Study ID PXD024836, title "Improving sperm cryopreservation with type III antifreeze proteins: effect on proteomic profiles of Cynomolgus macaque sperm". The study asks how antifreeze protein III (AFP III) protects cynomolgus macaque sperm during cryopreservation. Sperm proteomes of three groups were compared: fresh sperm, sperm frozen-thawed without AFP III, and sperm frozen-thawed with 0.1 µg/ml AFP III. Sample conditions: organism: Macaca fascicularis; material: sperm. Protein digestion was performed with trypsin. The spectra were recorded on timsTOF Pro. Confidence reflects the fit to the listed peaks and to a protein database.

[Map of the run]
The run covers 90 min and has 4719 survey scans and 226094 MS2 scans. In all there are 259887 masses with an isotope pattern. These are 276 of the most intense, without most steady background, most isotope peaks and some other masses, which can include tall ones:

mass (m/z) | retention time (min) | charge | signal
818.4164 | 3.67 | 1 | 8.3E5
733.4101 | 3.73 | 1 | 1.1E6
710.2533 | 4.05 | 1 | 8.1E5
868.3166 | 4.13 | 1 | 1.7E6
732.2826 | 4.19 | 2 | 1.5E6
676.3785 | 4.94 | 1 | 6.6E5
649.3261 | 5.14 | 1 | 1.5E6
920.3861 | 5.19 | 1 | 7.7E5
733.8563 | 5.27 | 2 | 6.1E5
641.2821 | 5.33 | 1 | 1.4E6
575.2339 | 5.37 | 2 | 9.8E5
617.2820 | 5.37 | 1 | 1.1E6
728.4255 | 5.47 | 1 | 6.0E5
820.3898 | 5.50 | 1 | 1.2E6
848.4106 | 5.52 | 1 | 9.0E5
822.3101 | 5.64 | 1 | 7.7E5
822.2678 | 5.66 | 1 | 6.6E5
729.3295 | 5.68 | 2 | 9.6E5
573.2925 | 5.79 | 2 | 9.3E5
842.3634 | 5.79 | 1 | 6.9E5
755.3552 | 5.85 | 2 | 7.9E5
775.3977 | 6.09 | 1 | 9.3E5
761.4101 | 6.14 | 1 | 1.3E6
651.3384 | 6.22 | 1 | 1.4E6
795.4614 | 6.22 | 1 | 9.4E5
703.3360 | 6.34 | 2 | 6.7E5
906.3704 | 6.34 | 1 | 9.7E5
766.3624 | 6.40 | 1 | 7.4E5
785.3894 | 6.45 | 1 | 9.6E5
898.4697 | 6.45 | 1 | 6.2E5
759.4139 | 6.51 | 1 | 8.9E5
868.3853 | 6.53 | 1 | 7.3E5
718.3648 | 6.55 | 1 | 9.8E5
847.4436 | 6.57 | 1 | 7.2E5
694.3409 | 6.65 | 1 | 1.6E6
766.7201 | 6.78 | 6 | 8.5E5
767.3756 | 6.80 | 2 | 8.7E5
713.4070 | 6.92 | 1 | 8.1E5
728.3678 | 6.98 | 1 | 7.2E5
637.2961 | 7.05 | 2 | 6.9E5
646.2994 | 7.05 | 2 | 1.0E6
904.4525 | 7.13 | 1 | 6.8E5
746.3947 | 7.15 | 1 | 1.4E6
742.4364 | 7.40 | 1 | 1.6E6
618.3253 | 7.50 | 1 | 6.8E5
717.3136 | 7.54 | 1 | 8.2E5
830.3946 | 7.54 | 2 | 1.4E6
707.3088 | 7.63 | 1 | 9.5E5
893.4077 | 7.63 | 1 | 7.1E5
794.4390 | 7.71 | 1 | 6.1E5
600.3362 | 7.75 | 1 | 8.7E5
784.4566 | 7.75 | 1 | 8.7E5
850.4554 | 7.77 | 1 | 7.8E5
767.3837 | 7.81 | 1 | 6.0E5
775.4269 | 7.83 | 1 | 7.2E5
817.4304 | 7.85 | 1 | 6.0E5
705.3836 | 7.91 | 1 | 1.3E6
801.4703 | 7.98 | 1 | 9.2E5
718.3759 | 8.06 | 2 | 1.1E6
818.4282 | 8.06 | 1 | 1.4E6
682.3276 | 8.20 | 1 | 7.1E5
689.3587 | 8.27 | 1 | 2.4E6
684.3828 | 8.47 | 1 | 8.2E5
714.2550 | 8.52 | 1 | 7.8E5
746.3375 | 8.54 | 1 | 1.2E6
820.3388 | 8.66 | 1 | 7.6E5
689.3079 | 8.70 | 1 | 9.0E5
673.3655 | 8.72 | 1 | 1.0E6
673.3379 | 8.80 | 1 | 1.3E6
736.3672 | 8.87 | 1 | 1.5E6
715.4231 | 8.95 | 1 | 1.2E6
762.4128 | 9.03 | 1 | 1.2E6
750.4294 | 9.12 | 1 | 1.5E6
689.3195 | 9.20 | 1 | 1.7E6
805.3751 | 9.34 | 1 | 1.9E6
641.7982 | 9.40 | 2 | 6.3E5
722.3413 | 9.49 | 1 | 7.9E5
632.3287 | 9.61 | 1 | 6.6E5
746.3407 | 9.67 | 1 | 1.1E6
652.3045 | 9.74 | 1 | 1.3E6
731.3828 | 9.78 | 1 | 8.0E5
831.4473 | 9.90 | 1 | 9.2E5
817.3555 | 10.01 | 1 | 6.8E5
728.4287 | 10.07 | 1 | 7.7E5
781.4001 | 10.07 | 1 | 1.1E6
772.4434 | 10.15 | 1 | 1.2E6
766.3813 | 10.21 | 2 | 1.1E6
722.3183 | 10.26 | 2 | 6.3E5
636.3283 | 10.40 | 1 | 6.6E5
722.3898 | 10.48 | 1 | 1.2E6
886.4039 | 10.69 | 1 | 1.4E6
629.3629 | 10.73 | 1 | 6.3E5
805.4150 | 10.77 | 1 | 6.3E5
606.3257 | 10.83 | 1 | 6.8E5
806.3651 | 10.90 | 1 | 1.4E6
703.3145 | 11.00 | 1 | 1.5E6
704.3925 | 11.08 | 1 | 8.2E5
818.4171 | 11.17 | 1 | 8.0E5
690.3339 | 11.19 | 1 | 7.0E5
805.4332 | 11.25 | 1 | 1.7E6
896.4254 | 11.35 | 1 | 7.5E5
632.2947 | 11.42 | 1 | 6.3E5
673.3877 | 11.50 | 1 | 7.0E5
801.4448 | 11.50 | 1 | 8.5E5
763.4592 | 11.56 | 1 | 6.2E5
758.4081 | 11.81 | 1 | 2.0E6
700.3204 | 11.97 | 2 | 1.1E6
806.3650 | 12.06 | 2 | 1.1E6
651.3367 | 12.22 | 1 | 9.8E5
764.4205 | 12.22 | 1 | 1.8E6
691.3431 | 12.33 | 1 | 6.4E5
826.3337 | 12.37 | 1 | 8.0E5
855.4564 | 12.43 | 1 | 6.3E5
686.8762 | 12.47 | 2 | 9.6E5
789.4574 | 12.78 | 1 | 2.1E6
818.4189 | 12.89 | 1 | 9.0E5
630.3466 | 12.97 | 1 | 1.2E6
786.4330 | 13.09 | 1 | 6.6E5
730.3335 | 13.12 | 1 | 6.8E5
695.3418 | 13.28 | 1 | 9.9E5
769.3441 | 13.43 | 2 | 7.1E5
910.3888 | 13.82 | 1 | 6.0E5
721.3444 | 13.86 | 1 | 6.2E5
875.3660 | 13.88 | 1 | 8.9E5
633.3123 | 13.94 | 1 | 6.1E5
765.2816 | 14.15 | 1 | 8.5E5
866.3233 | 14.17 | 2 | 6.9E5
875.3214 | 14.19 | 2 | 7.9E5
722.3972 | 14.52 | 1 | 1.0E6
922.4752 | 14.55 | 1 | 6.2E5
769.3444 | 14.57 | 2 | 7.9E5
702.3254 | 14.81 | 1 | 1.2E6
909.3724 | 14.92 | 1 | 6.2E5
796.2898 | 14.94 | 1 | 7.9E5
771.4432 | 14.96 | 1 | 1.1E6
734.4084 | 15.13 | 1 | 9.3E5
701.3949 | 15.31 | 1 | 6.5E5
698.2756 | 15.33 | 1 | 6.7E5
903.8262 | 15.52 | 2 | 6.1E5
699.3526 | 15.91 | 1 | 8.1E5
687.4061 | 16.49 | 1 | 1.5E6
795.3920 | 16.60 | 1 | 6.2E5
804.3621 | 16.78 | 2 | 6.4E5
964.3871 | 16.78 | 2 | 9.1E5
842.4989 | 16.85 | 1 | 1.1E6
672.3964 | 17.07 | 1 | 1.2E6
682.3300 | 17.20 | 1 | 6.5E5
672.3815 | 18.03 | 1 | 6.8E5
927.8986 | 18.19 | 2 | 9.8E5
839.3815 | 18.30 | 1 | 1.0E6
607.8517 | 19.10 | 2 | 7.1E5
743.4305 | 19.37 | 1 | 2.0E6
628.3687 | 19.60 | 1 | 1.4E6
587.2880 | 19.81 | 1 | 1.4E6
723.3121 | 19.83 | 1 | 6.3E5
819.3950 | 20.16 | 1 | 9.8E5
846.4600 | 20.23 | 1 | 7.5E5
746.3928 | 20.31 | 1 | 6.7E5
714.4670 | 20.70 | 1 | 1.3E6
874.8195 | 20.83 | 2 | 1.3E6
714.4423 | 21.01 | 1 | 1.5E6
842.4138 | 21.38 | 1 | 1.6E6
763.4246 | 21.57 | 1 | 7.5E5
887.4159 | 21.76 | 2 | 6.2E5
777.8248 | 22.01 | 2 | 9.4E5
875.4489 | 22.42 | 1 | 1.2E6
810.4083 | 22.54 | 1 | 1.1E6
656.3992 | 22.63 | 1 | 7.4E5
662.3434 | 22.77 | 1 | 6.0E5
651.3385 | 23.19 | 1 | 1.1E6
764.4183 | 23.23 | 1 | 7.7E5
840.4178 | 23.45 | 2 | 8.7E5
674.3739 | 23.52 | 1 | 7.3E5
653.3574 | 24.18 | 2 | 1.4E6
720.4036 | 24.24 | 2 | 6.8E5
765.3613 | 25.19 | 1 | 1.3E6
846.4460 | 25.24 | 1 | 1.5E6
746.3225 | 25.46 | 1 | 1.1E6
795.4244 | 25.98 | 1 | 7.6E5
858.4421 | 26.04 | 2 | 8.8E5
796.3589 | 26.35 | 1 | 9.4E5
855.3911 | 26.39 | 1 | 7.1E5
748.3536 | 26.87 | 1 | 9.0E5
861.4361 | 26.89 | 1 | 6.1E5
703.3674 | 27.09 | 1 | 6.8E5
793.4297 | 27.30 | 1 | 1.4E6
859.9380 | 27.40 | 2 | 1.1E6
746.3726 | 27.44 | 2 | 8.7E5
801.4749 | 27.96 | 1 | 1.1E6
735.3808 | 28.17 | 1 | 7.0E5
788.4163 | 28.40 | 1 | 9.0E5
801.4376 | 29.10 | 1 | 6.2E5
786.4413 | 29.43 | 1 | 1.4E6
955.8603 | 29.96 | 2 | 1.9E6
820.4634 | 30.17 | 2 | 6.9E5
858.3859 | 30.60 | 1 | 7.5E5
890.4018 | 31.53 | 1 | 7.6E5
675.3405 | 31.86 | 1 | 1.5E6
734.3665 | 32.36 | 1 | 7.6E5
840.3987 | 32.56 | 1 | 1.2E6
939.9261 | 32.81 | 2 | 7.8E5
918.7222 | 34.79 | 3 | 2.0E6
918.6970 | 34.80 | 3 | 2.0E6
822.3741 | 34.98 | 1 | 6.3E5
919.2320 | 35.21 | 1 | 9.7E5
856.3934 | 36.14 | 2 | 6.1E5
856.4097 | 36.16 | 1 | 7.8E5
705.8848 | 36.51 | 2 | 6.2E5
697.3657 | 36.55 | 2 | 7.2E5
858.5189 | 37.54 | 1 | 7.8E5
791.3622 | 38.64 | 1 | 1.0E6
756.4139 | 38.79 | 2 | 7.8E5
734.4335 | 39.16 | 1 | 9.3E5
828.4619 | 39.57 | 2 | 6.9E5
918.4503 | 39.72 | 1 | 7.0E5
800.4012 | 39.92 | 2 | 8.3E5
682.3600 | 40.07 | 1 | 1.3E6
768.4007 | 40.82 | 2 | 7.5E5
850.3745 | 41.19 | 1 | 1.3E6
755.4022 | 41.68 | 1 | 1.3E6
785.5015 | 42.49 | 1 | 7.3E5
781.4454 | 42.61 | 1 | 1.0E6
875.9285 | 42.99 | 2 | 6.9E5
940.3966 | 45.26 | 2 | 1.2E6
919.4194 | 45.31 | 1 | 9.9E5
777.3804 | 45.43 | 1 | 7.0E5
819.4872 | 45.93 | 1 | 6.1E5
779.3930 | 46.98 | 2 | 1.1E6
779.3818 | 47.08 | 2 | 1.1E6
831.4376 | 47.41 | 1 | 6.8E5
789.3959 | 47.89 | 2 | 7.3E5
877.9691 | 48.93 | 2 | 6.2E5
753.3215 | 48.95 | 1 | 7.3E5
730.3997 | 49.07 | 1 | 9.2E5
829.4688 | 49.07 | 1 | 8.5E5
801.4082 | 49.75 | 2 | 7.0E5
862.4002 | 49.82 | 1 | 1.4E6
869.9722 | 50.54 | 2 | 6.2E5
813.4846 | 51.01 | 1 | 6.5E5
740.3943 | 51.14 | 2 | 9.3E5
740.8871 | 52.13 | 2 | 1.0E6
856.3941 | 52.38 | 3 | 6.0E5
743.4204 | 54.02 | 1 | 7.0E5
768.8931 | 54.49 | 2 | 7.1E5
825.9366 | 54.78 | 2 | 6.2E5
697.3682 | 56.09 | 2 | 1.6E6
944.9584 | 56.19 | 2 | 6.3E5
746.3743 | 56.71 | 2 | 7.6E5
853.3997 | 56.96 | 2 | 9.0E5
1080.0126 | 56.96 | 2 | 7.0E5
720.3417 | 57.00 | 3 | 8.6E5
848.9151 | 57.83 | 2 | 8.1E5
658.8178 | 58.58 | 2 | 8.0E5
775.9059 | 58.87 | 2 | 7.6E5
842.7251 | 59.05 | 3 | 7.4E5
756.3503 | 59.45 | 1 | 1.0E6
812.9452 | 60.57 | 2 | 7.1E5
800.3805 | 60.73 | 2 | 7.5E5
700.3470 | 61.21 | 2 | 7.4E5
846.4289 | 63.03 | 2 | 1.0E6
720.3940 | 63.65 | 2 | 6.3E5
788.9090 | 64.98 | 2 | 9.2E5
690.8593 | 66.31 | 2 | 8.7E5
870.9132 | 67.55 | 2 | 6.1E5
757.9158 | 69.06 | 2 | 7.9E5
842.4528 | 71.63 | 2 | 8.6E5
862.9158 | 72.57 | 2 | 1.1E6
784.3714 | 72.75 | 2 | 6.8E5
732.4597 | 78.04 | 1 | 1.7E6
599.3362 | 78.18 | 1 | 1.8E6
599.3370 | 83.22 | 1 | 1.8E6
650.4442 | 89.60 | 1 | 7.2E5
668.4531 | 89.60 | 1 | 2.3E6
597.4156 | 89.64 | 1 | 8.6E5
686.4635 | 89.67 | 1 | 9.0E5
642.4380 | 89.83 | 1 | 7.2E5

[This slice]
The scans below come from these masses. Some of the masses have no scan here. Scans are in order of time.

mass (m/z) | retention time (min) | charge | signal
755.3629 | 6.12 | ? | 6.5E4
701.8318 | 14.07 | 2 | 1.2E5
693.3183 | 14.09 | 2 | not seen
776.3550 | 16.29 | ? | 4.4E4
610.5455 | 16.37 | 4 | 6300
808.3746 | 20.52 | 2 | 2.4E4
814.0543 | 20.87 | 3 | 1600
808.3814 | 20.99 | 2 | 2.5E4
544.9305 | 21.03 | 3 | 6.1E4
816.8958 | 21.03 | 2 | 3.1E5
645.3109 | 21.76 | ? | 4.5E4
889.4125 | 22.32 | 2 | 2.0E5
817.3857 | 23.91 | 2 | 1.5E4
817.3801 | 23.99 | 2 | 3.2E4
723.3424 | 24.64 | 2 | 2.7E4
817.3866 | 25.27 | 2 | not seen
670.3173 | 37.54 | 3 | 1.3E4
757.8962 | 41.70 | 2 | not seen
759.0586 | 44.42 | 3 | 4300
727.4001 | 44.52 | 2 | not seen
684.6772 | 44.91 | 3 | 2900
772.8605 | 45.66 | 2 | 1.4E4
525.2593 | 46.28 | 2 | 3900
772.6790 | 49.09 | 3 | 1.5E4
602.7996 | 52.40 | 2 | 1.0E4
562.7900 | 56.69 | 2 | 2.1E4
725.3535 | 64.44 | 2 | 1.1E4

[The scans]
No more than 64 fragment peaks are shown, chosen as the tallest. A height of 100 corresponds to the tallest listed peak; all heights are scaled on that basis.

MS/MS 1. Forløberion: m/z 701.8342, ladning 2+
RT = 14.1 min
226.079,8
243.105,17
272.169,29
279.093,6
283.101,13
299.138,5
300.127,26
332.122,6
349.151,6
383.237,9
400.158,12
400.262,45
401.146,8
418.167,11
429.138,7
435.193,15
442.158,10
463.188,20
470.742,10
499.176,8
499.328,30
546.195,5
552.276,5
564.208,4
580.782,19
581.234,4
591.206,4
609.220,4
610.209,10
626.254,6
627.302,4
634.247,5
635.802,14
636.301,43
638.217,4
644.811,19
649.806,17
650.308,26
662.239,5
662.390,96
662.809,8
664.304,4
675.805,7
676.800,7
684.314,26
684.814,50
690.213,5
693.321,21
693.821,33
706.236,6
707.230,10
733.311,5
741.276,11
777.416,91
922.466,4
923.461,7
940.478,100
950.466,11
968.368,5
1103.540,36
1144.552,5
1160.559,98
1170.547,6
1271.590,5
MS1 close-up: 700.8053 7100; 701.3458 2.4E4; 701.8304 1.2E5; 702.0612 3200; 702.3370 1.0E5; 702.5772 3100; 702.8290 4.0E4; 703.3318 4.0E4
What it could be:
1. NQGYYDYVKPR [firm, 99%]
Explained peaks: b2-NH3 at 226.079, b2 at 243.105, y2 at 272.169, int. YD at 279.093, b3-NH3 at 283.101, b3 at 300.127, y3-NH3 at 383.237, y3 at 400.262, a4 at 435.193, int. YYD at 442.158, b4 at 463.188, y7^2+ at 470.742, int. GYYD at 499.176, y4 at 499.328, y8^2+ at 552.276, y9^2+ at 580.782, b5-NH3 at 609.220, b5 at 626.254, y10-H2O^2+ at 635.802, y10-NH3^2+ at 636.301, y10^2+ at 644.811, y5 at 662.390, precursor-NH3^2+ at 693.321, precursor-NH3^2+ 13C at 693.821, b6 at 741.276, y6 at 777.416, y7-H2O at 922.466, y7 at 940.478, y8 at 1103.540, y9 at 1160.559, y10-NH3 at 1271.590

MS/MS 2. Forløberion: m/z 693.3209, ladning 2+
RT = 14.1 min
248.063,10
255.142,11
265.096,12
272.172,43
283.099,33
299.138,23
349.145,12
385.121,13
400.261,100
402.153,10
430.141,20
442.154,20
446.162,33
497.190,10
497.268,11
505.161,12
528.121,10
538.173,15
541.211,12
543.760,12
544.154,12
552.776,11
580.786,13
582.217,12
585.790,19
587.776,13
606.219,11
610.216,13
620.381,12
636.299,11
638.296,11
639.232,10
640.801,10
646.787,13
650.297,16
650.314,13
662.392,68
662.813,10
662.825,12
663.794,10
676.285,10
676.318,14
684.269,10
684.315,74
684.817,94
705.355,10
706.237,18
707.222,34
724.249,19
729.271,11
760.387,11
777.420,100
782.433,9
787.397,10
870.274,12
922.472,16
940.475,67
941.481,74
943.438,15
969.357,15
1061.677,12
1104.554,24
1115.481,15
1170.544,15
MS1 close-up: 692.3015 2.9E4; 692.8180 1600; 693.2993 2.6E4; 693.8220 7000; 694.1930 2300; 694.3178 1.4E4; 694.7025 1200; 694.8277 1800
Relative to scan 1, this peptide measures about 17.03 Da lighter. Shared peaks include that scan's y2, y3, y5, y6, y7 and y9^2+. Shifted by that mass, divided by the ion's charge: scan 1's b3 to 283.099, b4 to 446.162, b6 to 724.249, y10^2+ to 636.299.
What it could be:
1. NQ(-nh3)GYYDYVKPR [fair, 65%]
2. N(-nh3)QGYYDYVKPR [speculative, 10%]
Explained peaks (best match): y2-NH3 at 255.142, b3-H2O at 265.096, y2 at 272.172, b3 at 283.099, y3 at 400.261, int. YYD at 442.154, b4 at 446.162, y8-NH3^2+ at 543.760, y9^2+ at 580.786, y10^2+ at 636.299, y5 at 662.392, precursor-H2O^2+ at 684.315, precursor-NH3^2+ at 684.817, b6-H2O at 706.237, b6-NH3 at 707.222, b6 at 724.249, y6-NH3 at 760.387, y6 at 777.420, b7-NH3 at 870.274, y7-H2O at 922.472, y7 at 940.475, y7 13C at 941.481, b8-NH3 at 969.357

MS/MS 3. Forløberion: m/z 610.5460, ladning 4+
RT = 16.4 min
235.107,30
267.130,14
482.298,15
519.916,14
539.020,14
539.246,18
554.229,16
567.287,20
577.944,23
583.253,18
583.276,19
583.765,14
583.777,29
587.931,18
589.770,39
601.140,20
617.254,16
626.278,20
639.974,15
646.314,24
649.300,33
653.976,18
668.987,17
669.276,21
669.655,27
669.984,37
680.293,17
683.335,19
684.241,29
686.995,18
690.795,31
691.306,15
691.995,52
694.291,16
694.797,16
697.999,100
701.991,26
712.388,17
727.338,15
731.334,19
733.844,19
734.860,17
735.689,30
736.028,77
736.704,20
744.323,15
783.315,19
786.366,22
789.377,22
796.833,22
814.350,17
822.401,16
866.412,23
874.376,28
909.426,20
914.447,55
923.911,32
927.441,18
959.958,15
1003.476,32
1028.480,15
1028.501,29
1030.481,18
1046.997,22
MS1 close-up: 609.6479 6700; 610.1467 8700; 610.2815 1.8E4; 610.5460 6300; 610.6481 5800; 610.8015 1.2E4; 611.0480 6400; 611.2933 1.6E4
What it could be:
1. SFISSSVHQTSLHNSDTEHVVK [good, 90%]
Explained peaks: b2 at 235.107, y4 at 482.298, y15^3+ at 577.944, y10^2+ at 583.276, y17^3+ at 639.974, y18^3+ at 668.987, y12^2+ at 683.335, y19^3+ at 697.999, y6 at 712.388, y20^3+ at 735.689, y20^3+ 13C at 736.028, y14-NH3^2+ at 789.377, y15^2+ at 866.412, y8 at 914.447, y9 at 1028.480

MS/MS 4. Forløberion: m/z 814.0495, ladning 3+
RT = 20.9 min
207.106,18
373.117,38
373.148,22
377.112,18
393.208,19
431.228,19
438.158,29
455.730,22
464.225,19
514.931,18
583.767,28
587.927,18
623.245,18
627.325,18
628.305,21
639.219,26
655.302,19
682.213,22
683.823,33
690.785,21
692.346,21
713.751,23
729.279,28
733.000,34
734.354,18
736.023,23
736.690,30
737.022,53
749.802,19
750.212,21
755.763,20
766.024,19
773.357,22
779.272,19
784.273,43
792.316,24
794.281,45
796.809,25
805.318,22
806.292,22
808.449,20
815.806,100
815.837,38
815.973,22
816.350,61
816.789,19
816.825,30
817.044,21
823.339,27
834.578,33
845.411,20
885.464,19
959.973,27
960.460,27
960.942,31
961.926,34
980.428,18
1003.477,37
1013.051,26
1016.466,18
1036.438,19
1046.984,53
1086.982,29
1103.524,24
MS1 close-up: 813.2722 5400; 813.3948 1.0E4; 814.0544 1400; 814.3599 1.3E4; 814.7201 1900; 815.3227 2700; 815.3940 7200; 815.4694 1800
What it could be: no reliable match

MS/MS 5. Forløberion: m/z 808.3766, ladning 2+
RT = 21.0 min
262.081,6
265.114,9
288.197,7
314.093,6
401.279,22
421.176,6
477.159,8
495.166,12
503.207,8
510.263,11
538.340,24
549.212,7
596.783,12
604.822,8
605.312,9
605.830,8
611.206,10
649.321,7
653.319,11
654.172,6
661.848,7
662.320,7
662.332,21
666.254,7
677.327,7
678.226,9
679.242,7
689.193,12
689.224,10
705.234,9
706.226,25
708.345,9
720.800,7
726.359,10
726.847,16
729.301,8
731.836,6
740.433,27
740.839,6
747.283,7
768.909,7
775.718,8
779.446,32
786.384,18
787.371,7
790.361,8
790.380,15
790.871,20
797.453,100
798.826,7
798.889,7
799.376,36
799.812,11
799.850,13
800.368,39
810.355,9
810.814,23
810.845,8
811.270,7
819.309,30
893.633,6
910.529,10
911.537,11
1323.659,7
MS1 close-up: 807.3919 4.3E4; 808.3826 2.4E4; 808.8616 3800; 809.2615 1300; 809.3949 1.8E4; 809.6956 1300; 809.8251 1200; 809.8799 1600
What it could be:
1. YEDSNN(-nh3)LGTTHLLR [tentative, 40%]
2. YEDSN(-nh3)NLGTTHLLR [speculative, 35%]
Explained peaks (best match): a2 at 265.114, y2 at 288.197, y3 at 401.279, b4-H2O at 477.159, b4 at 495.166, y4 at 538.340, y11^2+ at 604.822, y12-H2O^2+ at 653.319, y12^2+ at 662.332, a6 at 678.226, b6-NH3 at 689.193, b6 at 706.226, y13^2+ at 726.847, y6 at 740.433, y7-H2O at 779.446, y7 at 797.453, precursor-H2O^2+ at 799.376, precursor-NH3^2+ at 799.850, b7 at 819.309, y8 at 910.529, y8 13C at 911.537, y12 at 1323.659

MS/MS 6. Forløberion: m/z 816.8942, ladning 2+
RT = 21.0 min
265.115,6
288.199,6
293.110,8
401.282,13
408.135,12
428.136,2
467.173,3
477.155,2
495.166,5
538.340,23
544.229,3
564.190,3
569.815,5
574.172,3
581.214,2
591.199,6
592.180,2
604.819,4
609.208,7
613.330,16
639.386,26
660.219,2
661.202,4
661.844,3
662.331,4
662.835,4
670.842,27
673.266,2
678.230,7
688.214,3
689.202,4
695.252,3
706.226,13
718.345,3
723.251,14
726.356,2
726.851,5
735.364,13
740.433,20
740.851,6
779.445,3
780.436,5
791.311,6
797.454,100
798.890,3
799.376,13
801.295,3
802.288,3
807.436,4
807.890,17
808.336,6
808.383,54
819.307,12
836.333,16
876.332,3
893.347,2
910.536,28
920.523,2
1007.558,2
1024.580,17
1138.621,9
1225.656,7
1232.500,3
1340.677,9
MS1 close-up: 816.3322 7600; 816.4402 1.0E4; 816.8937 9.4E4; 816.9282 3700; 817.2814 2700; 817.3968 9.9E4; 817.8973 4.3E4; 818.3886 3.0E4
What it could be:
1. YEDSNNLGTTHLLR [firm, 99%]
Explained peaks: a2 at 265.115, y2 at 288.199, b2 at 293.110, y3 at 401.282, b3 at 408.135, a4 at 467.173, b4-H2O at 477.155, b4 at 495.166, y4 at 538.340, y10^2+ at 569.815, a5 at 581.214, b5-H2O at 591.199, b5-NH3 at 592.180, y11-NH3^2+ at 604.819, b5 at 609.208, y11^2+ at 613.330, y5 at 639.386, y12-NH3^2+ at 662.331, y12-NH3^2+ 13C at 662.835, y12^2+ at 670.842, a6 at 695.252, b6-NH3 at 706.226, b6 at 723.251, y13-H2O^2+ at 726.356, y13-NH3^2+ at 726.851, y13^2+ at 735.364, y6 at 740.433, y7-H2O at 779.445, y7 at 797.454, precursor-H2O^2+ at 807.890, a7 at 808.336, precursor-NH3^2+ at 808.383, b7-NH3 at 819.307, b7 at 836.333, b8-NH3 at 876.332, b8 at 893.347, y8 at 910.536, y9-NH3 at 1007.558, y9 at 1024.580, y10 at 1138.621, y11 at 1225.656, b11 at 1232.500, y12 at 1340.677

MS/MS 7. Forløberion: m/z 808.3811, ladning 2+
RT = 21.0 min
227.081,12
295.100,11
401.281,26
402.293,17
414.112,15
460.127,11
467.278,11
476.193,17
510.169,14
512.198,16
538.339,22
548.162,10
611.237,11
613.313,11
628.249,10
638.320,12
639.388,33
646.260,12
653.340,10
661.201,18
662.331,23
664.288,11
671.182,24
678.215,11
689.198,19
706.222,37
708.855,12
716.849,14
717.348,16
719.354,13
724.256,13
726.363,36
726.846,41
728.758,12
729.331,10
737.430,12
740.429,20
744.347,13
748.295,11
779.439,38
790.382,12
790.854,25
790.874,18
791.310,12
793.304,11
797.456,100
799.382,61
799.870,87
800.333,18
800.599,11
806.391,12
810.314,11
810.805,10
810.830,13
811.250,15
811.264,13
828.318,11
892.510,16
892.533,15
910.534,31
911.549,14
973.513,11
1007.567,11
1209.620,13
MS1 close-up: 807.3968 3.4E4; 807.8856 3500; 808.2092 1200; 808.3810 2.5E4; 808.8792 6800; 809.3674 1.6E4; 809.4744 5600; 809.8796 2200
What it could be:
1. YEDSNN(-nh3)LGTTHLLR [speculative, 35%]
2. YEDSN(-nh3)NLGTTHLLR [speculative, 30%]
Explained peaks (best match): y3 at 401.281, y4 at 538.339, y5 at 639.388, y12^2+ at 662.331, b6-NH3 at 689.198, b6 at 706.222, y13^2+ at 726.846, y6 at 740.429, y7-H2O at 779.439, y7 at 797.456, precursor-H2O^2+ at 799.382, precursor-NH3^2+ at 799.870, y8-H2O at 892.533, y8 at 910.534

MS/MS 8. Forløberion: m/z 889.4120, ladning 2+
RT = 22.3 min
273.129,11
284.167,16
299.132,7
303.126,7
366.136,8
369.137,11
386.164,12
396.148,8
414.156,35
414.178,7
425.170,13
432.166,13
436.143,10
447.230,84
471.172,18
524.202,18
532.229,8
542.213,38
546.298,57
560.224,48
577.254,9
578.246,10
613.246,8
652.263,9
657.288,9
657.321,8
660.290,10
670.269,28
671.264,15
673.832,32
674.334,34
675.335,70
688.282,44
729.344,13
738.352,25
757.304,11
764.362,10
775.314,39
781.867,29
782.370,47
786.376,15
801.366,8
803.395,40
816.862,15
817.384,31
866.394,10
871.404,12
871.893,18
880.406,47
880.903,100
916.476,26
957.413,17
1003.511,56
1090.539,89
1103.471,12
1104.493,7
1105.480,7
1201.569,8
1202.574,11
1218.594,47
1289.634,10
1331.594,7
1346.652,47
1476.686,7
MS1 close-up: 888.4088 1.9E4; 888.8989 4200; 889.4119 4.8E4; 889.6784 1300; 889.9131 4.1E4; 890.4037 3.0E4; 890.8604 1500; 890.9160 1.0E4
What it could be:
1. GSASEGAQSSLQEVYHK [firm, 99%]
Explained peaks: y2 at 284.167, b4 at 303.126, int. EGAQ at 386.164, b5-H2O at 414.156, b5 at 432.166, y3 at 447.230, b6-H2O at 471.172, a7 at 532.229, b7-H2O at 542.213, y4 at 546.298, b7 at 560.224, y5-H2O at 657.321, a8 at 660.290, b8-H2O at 670.269, y12^2+ at 673.832, y12^2+ 13C at 674.334, y5 at 675.335, b8 at 688.282, y13-H2O^2+ at 729.344, y13^2+ at 738.352, b9-H2O at 757.304, b9 at 775.314, y14^2+ at 781.867, y14^2+ 13C at 782.370, y6-NH3 at 786.376, y6 at 803.395, y15^2+ at 817.384, precursor-H2O^2+ at 880.406, precursor-NH3^2+ at 880.903, y7 at 916.476, b11-H2O at 957.413, y8 at 1003.511, y9 at 1090.539, b12 at 1103.471, y10-NH3 at 1201.569, y10-NH3 13C at 1202.574, y10 at 1218.594, y11 at 1289.634, b14 at 1331.594, y12 at 1346.652

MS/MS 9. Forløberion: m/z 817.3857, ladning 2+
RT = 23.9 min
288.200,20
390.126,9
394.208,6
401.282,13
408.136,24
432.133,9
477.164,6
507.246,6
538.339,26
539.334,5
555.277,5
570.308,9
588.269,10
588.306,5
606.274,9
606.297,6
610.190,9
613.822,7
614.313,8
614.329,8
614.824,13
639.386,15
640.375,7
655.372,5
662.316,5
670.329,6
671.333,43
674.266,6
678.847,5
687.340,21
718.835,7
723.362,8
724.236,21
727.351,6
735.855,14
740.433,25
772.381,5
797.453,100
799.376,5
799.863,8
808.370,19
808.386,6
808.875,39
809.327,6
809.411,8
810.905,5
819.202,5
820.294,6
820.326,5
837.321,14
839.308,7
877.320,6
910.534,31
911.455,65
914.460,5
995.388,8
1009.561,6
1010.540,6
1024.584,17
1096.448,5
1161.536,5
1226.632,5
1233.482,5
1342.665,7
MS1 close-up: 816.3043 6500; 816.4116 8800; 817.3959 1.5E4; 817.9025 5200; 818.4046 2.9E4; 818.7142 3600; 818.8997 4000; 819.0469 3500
Compared with scan 6, this peptide measures about 0.98 Da heavier. The peaks in common include that scan's y2, y3, y4, y5, y6, y7, y8 and y9. Shifted by that mass, divided by the ion's charge: that scan's b5 to 610.190, b6 to 724.236, b7 to 837.321, b11 to 1233.482, y10^2+ to 570.308.
What it could be:
1. YEDSN(deam)NLGTTHLLR [firm, 98%]
Explained peaks: y2 at 288.200, b3-H2O at 390.126, y3 at 401.282, b3 at 408.136, int. DSN(deam)N at 432.133, b4-H2O at 477.164, y4 at 538.339, y10^2+ at 570.308, b5 at 610.190, y11^2+ at 613.822, y11^2+ 13C at 614.329, y5 at 639.386, y12^2+ at 671.333, b6 at 724.236, y13-NH3^2+ at 727.351, y13^2+ at 735.855, y6 at 740.433, y7 at 797.453, precursor-H2O^2+ at 808.386, precursor-NH3^2+ at 808.875, a7 at 809.327, b7-NH3 at 820.294, b7 at 837.321, b8-NH3 at 877.320, y8 at 910.534, b9 at 995.388, y9 at 1024.584, y11 at 1226.632, b11 at 1233.482

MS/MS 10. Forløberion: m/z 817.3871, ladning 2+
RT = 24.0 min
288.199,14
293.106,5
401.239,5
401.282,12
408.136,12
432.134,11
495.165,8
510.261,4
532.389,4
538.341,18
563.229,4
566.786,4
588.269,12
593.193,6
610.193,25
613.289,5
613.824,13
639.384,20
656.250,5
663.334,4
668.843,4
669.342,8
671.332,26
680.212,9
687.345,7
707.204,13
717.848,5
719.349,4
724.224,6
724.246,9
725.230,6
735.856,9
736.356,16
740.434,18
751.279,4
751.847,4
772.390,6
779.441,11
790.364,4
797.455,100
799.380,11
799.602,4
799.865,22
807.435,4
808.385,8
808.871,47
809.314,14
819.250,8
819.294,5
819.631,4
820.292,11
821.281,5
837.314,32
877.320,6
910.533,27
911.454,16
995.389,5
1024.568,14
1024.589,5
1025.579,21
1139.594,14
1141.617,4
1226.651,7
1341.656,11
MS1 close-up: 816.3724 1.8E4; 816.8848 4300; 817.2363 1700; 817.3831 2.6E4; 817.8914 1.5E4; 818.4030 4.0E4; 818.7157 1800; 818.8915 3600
Same precursor as scan 9 and at about the same time. Recurring here: that scan's y6, y7, y8, y9, y11, y11^2+, y12^2+ and y13^2+.
What it could be:
1. YEDSN(deam)NLGTTHLLR [good, 85%]
2. YEDSNN(deam)LGTTHLLR [speculative, 15%]
Explained peaks (best match): y2 at 288.199, b2 at 293.106, y3 at 401.282, b3 at 408.136, int. DSN(deam)N at 432.134, b4 at 495.165, y4 at 538.341, b5 at 610.193, y11^2+ at 613.824, y5 at 639.384, y12^2+ at 671.332, b6-NH3 at 707.204, b6 at 724.246, y13^2+ at 735.856, y6 at 740.434, y7-H2O at 779.441, y7 at 797.455, precursor-H2O^2+ at 808.385, precursor-NH3^2+ at 808.871, b7-H2O at 819.294, b7-NH3 at 820.292, b7 at 837.314, b8-NH3 at 877.320, y8 at 910.533, b9 at 995.389, y9 at 1024.589, y10 at 1139.594, y11 at 1226.651, y12 at 1341.656

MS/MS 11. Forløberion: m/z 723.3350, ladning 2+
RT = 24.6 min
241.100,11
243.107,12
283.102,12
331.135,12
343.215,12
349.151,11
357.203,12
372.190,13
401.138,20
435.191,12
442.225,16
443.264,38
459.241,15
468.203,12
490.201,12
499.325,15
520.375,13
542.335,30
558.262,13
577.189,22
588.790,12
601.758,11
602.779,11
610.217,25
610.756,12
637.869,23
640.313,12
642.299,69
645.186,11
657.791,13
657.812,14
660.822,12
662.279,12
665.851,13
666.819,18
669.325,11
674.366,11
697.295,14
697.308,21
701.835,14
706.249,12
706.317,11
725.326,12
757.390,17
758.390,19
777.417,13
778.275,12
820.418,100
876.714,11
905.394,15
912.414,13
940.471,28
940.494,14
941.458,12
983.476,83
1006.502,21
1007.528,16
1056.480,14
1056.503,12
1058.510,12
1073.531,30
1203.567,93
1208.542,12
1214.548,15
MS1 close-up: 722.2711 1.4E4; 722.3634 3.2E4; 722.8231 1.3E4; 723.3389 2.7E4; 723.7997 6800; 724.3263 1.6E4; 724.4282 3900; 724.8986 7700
What it could be:
1. NQGYYDYVK(carb)PR [tentative, 40%]
Explained peaks: b2 at 243.107, b3-NH3 at 283.102, y3 at 443.264, y4 at 542.335, y10-NH3^2+ at 657.812, y6 at 820.418, y7 at 983.476, y9 at 1203.567

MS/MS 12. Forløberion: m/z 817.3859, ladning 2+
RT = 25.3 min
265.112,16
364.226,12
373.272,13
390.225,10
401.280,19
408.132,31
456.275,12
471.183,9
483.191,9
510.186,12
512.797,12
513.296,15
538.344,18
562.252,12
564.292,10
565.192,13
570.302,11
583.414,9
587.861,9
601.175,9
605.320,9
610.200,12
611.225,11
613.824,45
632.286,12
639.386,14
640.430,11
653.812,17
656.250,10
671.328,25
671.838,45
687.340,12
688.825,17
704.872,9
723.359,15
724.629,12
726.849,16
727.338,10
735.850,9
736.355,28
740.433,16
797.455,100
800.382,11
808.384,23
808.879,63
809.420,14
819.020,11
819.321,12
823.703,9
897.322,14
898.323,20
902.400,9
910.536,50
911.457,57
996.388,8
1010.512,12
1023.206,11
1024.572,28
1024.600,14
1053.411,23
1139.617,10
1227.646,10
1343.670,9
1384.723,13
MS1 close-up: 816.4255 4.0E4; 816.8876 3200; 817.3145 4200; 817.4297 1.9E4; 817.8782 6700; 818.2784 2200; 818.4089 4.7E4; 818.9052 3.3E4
Same precursor as scan 9. Recurring here: that scan's y6, y7, y8, y9, y10^2+, y11^2+, y12^2+ and y13^2+.
What it could be:
1. YEDSN(deam)NLGTTHLLR [firm, 98%]
Explained peaks: a2 at 265.112, y7-H2O^2+ at 390.225, y3 at 401.280, b3 at 408.132, y9^2+ at 512.797, y4 at 538.344, y10^2+ at 570.302, y11-NH3^2+ at 605.320, b5 at 610.200, y11^2+ at 613.824, y5 at 639.386, y12^2+ at 671.328, y13-H2O^2+ at 726.849, y13-NH3^2+ at 727.338, y13^2+ at 735.850, y6 at 740.433, y7 at 797.455, precursor-H2O^2+ at 808.384, precursor-NH3^2+ at 808.879, b7-H2O at 819.321, y8 at 910.536, y9 at 1024.600, y10 at 1139.617

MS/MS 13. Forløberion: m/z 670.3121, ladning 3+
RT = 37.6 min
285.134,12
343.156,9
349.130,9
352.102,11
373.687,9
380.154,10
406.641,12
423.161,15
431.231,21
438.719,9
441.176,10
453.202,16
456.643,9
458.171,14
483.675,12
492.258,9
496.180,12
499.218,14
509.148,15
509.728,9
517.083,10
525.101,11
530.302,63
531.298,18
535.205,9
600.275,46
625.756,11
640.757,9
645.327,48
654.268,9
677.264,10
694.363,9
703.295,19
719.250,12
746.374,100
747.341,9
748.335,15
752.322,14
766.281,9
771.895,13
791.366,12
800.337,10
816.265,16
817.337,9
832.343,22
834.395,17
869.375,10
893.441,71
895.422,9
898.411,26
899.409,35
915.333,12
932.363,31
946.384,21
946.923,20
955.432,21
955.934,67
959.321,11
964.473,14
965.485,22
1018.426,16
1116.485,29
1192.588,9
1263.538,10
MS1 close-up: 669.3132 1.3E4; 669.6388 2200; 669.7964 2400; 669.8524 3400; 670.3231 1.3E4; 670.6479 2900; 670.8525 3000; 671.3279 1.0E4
What it could be:
1. VNESSHYDLAFTDVHFK [firm, 99%]
Explained peaks: b3 at 343.156, y6^2+ at 373.687, y3 at 431.231, int. TDVH at 453.202, b8-NH3^2+ at 458.171, y4 at 530.302, y5 at 645.327, y6 at 746.374, b7 at 817.337, y7 at 893.441, y15^2+ at 898.411, b8-NH3 at 915.333, b8 at 932.363, y16-NH3^2+ at 946.923, y16^2+ at 955.432, y8 at 964.473, b10 at 1116.485, y10 at 1192.588, b11 at 1263.538

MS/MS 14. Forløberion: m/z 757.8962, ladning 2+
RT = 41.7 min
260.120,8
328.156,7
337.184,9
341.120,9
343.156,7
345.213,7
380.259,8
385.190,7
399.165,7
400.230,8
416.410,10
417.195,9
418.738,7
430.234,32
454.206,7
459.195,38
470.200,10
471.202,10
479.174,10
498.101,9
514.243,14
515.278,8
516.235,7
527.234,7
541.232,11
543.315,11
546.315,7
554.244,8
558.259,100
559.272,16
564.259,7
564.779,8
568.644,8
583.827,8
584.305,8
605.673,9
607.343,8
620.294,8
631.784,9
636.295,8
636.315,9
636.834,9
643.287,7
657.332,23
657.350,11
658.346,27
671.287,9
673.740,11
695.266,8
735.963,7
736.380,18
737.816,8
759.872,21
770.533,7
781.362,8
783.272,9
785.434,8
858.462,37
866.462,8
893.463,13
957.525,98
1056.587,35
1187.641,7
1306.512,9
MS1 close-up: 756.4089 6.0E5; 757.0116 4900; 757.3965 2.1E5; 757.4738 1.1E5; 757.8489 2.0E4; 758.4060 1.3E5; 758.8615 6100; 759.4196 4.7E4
What it could be:
1. MGAAQVVVTDLSAPR [good, 90%]
Explained peaks: int. GAAQ at 328.156, int. TDLS at 417.195, y4 at 430.234, b5 at 459.195, b6-NH3 at 541.232, y5 at 543.315, b6 at 558.259, y11-H2O^2+ at 583.827, y11-NH3^2+ at 584.305, b7 at 657.332, y6 at 658.346, y8 at 858.462, y9 at 957.525, y10 at 1056.587

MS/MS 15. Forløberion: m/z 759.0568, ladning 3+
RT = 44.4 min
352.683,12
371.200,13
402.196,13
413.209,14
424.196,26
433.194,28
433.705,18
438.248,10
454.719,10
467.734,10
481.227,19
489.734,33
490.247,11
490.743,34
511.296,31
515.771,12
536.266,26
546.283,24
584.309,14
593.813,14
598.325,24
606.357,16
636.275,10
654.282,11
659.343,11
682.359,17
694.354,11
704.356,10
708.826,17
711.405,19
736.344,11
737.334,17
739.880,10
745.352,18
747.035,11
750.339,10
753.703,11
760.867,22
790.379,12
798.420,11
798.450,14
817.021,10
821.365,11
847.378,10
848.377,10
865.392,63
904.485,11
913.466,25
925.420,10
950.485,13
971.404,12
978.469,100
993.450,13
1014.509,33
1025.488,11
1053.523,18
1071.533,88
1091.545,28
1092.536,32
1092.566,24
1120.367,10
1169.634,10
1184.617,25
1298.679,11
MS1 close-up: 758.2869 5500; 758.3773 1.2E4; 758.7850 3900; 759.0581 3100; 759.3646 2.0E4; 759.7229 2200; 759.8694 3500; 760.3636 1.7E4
What it could be:
1. AMQHPATQILIGTDSISNLHK [firm, 99%]
Explained peaks: int. SISN at 402.196, b8-H2O^2+ at 424.196, b8^2+ at 433.194, b9-NH3^2+ at 481.227, b9^2+ at 489.734, y4 at 511.296, y10^2+ at 536.266, b10^2+ at 546.283, y11-NH3^2+ at 584.309, b11-H2O^2+ at 593.813, y5 at 598.325, b6 at 636.275, y6 at 711.405, b7 at 737.334, y7 at 798.450, b8-H2O at 847.378, b8-NH3 at 848.377, b8 at 865.392, y17^2+ at 904.485, y8 at 913.466, a9 at 950.485, b9 at 978.469, y9 at 1014.509, y10-H2O at 1053.523, y10 at 1071.533, b10 at 1091.545, y11 at 1184.617

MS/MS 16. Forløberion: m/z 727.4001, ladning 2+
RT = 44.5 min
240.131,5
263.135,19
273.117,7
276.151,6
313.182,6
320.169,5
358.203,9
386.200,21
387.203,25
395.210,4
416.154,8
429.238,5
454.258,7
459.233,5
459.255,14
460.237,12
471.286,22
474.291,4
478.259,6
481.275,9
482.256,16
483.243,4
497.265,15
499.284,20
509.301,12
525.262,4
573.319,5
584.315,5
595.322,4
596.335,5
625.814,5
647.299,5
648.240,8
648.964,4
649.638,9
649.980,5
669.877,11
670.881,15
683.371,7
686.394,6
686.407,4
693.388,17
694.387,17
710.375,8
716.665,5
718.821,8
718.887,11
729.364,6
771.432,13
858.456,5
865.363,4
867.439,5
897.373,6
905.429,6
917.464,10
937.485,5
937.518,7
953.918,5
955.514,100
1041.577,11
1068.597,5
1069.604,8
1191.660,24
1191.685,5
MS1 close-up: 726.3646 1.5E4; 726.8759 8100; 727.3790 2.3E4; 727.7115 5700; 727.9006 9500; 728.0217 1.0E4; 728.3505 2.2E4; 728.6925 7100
What it could be:
1. LSGQLPSPSKPVPF [good, 90%]
Explained peaks: b3-H2O at 240.131, y2 at 263.135, int. SGQ at 273.117, int. PSK at 313.182, a4 at 358.203, b4 at 386.200, y4 at 459.255, a5 at 471.286, y9^2+ at 478.259, b5-H2O at 481.275, b5-NH3 at 482.256, int. PSPSK at 497.265, b5 at 499.284, int. PSKPV at 509.301, b6 at 596.335, b7 at 683.371, precursor-NH3^2+ at 718.887, y7 at 771.432, y8 at 858.456, b9 at 867.439, y9-H2O at 937.518, y9 at 955.514, y10 at 1068.597, b12 at 1191.660

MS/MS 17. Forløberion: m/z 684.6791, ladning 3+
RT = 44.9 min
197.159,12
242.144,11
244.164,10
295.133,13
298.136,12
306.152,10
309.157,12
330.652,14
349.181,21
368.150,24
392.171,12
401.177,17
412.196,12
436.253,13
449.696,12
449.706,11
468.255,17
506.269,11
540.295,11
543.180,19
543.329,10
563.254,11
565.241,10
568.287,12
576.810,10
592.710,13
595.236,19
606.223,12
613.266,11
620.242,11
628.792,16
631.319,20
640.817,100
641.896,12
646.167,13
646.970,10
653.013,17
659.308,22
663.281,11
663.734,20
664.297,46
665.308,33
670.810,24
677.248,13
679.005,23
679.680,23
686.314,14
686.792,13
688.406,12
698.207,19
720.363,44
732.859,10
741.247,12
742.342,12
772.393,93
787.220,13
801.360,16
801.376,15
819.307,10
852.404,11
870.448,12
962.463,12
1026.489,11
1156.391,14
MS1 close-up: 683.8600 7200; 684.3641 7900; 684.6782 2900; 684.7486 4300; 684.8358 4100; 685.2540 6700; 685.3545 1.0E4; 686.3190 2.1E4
What it could be:
1. KGYFYIPPLATHTIC(cam)DR [firm, 99%]
Explained peaks: b3 at 349.181, y6-H2O^2+ at 392.171, y6^2+ at 401.177, b9^2+ at 540.295, y4 at 563.254, a5 at 631.319, y11^2+ at 640.817, b5 at 659.308, y5 at 664.297, precursor-NH3^3+ at 679.005, b6 at 772.393, y6 at 801.360, b7-NH3 at 852.404, y16^2+ at 962.463

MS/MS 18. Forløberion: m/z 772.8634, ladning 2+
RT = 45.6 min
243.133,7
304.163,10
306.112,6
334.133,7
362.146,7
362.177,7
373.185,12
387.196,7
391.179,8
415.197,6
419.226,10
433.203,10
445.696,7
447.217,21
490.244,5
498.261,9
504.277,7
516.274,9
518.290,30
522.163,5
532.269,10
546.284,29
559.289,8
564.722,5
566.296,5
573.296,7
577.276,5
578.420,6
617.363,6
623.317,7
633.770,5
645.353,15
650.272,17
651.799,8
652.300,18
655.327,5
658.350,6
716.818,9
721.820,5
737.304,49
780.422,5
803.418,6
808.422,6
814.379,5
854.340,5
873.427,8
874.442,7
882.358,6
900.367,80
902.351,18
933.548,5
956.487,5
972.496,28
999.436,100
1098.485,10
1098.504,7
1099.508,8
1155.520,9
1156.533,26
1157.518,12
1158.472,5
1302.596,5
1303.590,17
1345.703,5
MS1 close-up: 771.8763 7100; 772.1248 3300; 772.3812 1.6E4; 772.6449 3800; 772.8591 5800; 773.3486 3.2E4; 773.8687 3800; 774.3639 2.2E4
What it could be:
1. IEFGVVYSC(cam)VEDK [firm, 99%]
Explained peaks: b2 at 243.133, int. FGV at 304.163, y3 at 391.179, a4 at 419.226, int. EFGV at 433.203, b4 at 447.217, y4 at 490.244, a5 at 518.290, b5 at 546.284, a6 at 617.363, b6 at 645.353, y5 at 650.272, y11^2+ at 651.799, y6 at 737.304, a7 at 780.422, b7 at 808.422, y7-H2O at 882.358, y7 at 900.367, y8 at 999.436, y9 at 1098.504, y9 13C at 1099.508, y10 at 1155.520, y11 at 1302.596

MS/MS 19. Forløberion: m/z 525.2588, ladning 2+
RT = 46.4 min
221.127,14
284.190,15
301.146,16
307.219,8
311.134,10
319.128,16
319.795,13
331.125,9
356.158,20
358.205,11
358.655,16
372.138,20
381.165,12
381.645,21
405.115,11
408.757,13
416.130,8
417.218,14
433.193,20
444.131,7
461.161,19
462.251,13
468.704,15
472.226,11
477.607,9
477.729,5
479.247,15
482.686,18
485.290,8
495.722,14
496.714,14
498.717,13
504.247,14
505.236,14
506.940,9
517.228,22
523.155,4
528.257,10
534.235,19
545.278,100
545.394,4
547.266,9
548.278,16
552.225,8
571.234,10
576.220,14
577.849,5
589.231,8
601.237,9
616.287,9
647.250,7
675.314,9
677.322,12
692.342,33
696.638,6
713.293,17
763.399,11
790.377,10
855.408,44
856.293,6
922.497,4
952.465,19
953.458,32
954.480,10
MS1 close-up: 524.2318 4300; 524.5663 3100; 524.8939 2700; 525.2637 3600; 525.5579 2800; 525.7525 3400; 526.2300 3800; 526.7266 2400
What it could be:
1. PPYFPLC(cam)R [firm, 98%]
Explained peaks: int. FPL at 358.205, b4 at 505.236, y4-NH3 at 528.257, y4 at 545.278, y5-NH3 at 675.314, y5 at 692.342, y6 at 855.408, y7 at 952.465

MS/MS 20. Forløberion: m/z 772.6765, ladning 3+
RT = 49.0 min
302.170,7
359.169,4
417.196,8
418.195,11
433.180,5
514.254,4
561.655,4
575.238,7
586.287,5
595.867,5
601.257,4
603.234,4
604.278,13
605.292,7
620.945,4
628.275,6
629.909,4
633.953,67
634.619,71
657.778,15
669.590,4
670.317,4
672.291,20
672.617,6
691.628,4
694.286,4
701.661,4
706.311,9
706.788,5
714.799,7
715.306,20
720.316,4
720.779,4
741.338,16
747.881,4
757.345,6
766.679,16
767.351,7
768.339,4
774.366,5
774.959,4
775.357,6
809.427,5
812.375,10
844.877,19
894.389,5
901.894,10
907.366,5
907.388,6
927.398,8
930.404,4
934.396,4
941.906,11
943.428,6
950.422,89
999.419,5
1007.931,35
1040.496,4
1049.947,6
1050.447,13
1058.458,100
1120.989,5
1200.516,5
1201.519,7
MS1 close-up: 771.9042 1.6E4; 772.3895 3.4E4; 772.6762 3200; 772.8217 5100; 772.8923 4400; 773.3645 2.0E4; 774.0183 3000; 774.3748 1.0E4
What it could be:
1. SITDPNFINNC(cam)LDAHNEWR [firm, 99%]
Explained peaks: b3 at 302.170, int. PNF at 359.169, b4 at 417.196, b5 at 514.254, y4 at 604.278, y10^2+ at 657.778, y16^3+ at 672.291, y11^2+ at 714.799, y5 at 741.338, b7-H2O at 757.345, precursor-H2O^3+ at 766.679, b7 at 775.357, y6 at 812.375, y13^2+ at 844.877, y14^2+ at 901.894, y7 at 927.398, y15-NH3^2+ at 941.906, y15^2+ at 950.422, y16-NH3^2+ at 999.419, y16^2+ at 1007.931, y8 at 1040.496, y17-NH3^2+ at 1049.947, y17-NH3^2+ 13C at 1050.447, y17^2+ at 1058.458, y9 at 1200.516, y9 13C at 1201.519

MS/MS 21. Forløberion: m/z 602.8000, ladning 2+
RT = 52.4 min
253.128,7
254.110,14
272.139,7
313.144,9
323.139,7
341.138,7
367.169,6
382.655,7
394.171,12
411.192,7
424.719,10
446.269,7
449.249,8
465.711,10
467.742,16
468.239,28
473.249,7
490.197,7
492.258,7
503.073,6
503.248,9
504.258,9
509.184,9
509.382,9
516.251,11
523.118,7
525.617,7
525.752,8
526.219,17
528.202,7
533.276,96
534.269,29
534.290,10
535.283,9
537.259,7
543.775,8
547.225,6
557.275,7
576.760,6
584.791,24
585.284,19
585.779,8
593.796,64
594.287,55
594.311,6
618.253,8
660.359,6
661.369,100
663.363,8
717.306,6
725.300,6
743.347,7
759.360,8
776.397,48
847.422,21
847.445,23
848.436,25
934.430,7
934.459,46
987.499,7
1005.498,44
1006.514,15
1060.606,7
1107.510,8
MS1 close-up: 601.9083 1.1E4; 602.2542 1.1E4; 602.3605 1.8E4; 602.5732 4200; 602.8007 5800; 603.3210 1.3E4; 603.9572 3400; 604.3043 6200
What it could be:
1. QAASADKPNFR [firm, 99%]
Explained peaks: b3-H2O at 253.128, b3-NH3 at 254.110, b4-NH3 at 341.138, b5-H2O at 411.192, y8^2+ at 467.742, y9^2+ at 503.248, y4-NH3 at 516.251, b6-H2O at 526.219, y4 at 533.276, precursor-H2O^2+ at 593.796, precursor-NH3^2+ at 594.287, y5 at 661.369, y6-NH3 at 759.360, y6 at 776.397, y7 at 847.422, y8 at 934.459, y9-H2O at 987.499, y9 at 1005.498

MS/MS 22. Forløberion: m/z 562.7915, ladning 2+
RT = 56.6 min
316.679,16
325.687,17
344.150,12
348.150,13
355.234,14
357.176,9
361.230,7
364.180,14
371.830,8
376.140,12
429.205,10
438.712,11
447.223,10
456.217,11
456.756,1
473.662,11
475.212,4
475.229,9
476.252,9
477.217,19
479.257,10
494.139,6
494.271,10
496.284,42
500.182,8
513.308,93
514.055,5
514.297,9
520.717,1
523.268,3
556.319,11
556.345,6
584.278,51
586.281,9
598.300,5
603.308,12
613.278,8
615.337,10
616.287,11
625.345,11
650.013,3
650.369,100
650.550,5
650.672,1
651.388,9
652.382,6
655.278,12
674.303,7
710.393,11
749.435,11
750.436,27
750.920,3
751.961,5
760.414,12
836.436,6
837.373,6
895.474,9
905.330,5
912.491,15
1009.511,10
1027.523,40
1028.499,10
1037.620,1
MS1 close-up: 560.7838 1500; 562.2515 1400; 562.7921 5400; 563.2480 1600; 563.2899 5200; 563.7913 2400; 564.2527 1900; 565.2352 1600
What it could be:
1. PDYVHPQLR [firm, 99%]
Explained peaks: y5^2+ at 325.687, a3 at 348.150, b3 at 376.140, a4 at 447.223, y7^2+ at 456.756, b4 at 475.212, y4-NH3 at 496.284, y4 at 513.308, y5 at 650.369, y6 at 749.435, b7 at 837.373, y7-NH3 at 895.474, y7 at 912.491, y8-H2O at 1009.511, y8 at 1027.523

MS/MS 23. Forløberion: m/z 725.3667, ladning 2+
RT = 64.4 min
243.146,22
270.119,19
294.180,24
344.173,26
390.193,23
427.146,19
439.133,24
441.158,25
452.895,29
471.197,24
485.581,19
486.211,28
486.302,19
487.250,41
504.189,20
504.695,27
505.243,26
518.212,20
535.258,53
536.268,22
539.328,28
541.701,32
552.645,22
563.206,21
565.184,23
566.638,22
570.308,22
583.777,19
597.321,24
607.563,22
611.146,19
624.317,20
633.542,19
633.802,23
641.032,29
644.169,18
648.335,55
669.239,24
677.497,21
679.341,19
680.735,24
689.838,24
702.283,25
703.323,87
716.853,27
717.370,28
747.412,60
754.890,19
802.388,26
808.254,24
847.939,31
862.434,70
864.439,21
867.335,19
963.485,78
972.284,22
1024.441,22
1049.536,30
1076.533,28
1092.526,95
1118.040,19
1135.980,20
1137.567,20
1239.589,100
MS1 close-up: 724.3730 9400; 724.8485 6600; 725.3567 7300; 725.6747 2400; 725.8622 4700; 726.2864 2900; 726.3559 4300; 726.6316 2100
What it could be:
1. PLFETDVLSSWR [firm, 99%]
Explained peaks: y2-NH3 at 344.173, b4 at 487.250, y4 at 535.258, y5 at 648.335, b6 at 703.323, precursor-NH3^2+ at 716.853, y6 at 747.412, b7 at 802.388, y7 at 862.434, y8 at 963.485, y9 at 1092.526, y10 at 1239.589

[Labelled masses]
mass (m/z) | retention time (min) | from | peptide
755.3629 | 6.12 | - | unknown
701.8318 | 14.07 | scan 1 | NQGYYDYVKPR
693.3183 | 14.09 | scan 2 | NQ(-nh3)GYYDYVKPR (uncertain)
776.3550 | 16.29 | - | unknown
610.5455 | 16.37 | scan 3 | SFISSSVHQTSLHNSDTEHVVK
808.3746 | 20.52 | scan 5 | YEDSNN(-nh3)LGTTHLLR (only a guess)
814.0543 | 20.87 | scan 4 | unknown
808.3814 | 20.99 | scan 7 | YEDSNN(-nh3)LGTTHLLR (only a guess)
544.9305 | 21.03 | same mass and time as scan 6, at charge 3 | YEDSNNLGTTHLLR
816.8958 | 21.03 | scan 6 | YEDSNNLGTTHLLR
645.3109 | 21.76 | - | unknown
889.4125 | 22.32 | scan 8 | GSASEGAQSSLQEVYHK
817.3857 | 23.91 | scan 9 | YEDSN(deam)NLGTTHLLR
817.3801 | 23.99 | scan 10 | YEDSN(deam)NLGTTHLLR (site uncertain)
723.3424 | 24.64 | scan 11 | NQGYYDYVK(carb)PR (only a guess)
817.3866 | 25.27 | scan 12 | YEDSN(deam)NLGTTHLLR
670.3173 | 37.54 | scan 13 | VNESSHYDLAFTDVHFK
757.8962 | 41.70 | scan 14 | MGAAQVVVTDLSAPR
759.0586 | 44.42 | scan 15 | AMQHPATQILIGTDSISNLHK
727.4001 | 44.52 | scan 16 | LSGQLPSPSKPVPF
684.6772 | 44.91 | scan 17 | KGYFYIPPLATHTIC(cam)DR
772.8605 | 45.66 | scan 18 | IEFGVVYSC(cam)VEDK
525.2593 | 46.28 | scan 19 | PPYFPLC(cam)R
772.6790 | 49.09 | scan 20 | SITDPNFINNC(cam)LDAHNEWR
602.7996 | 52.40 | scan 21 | QAASADKPNFR
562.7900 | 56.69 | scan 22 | PDYVHPQLR
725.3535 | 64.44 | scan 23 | PLFETDVLSSWR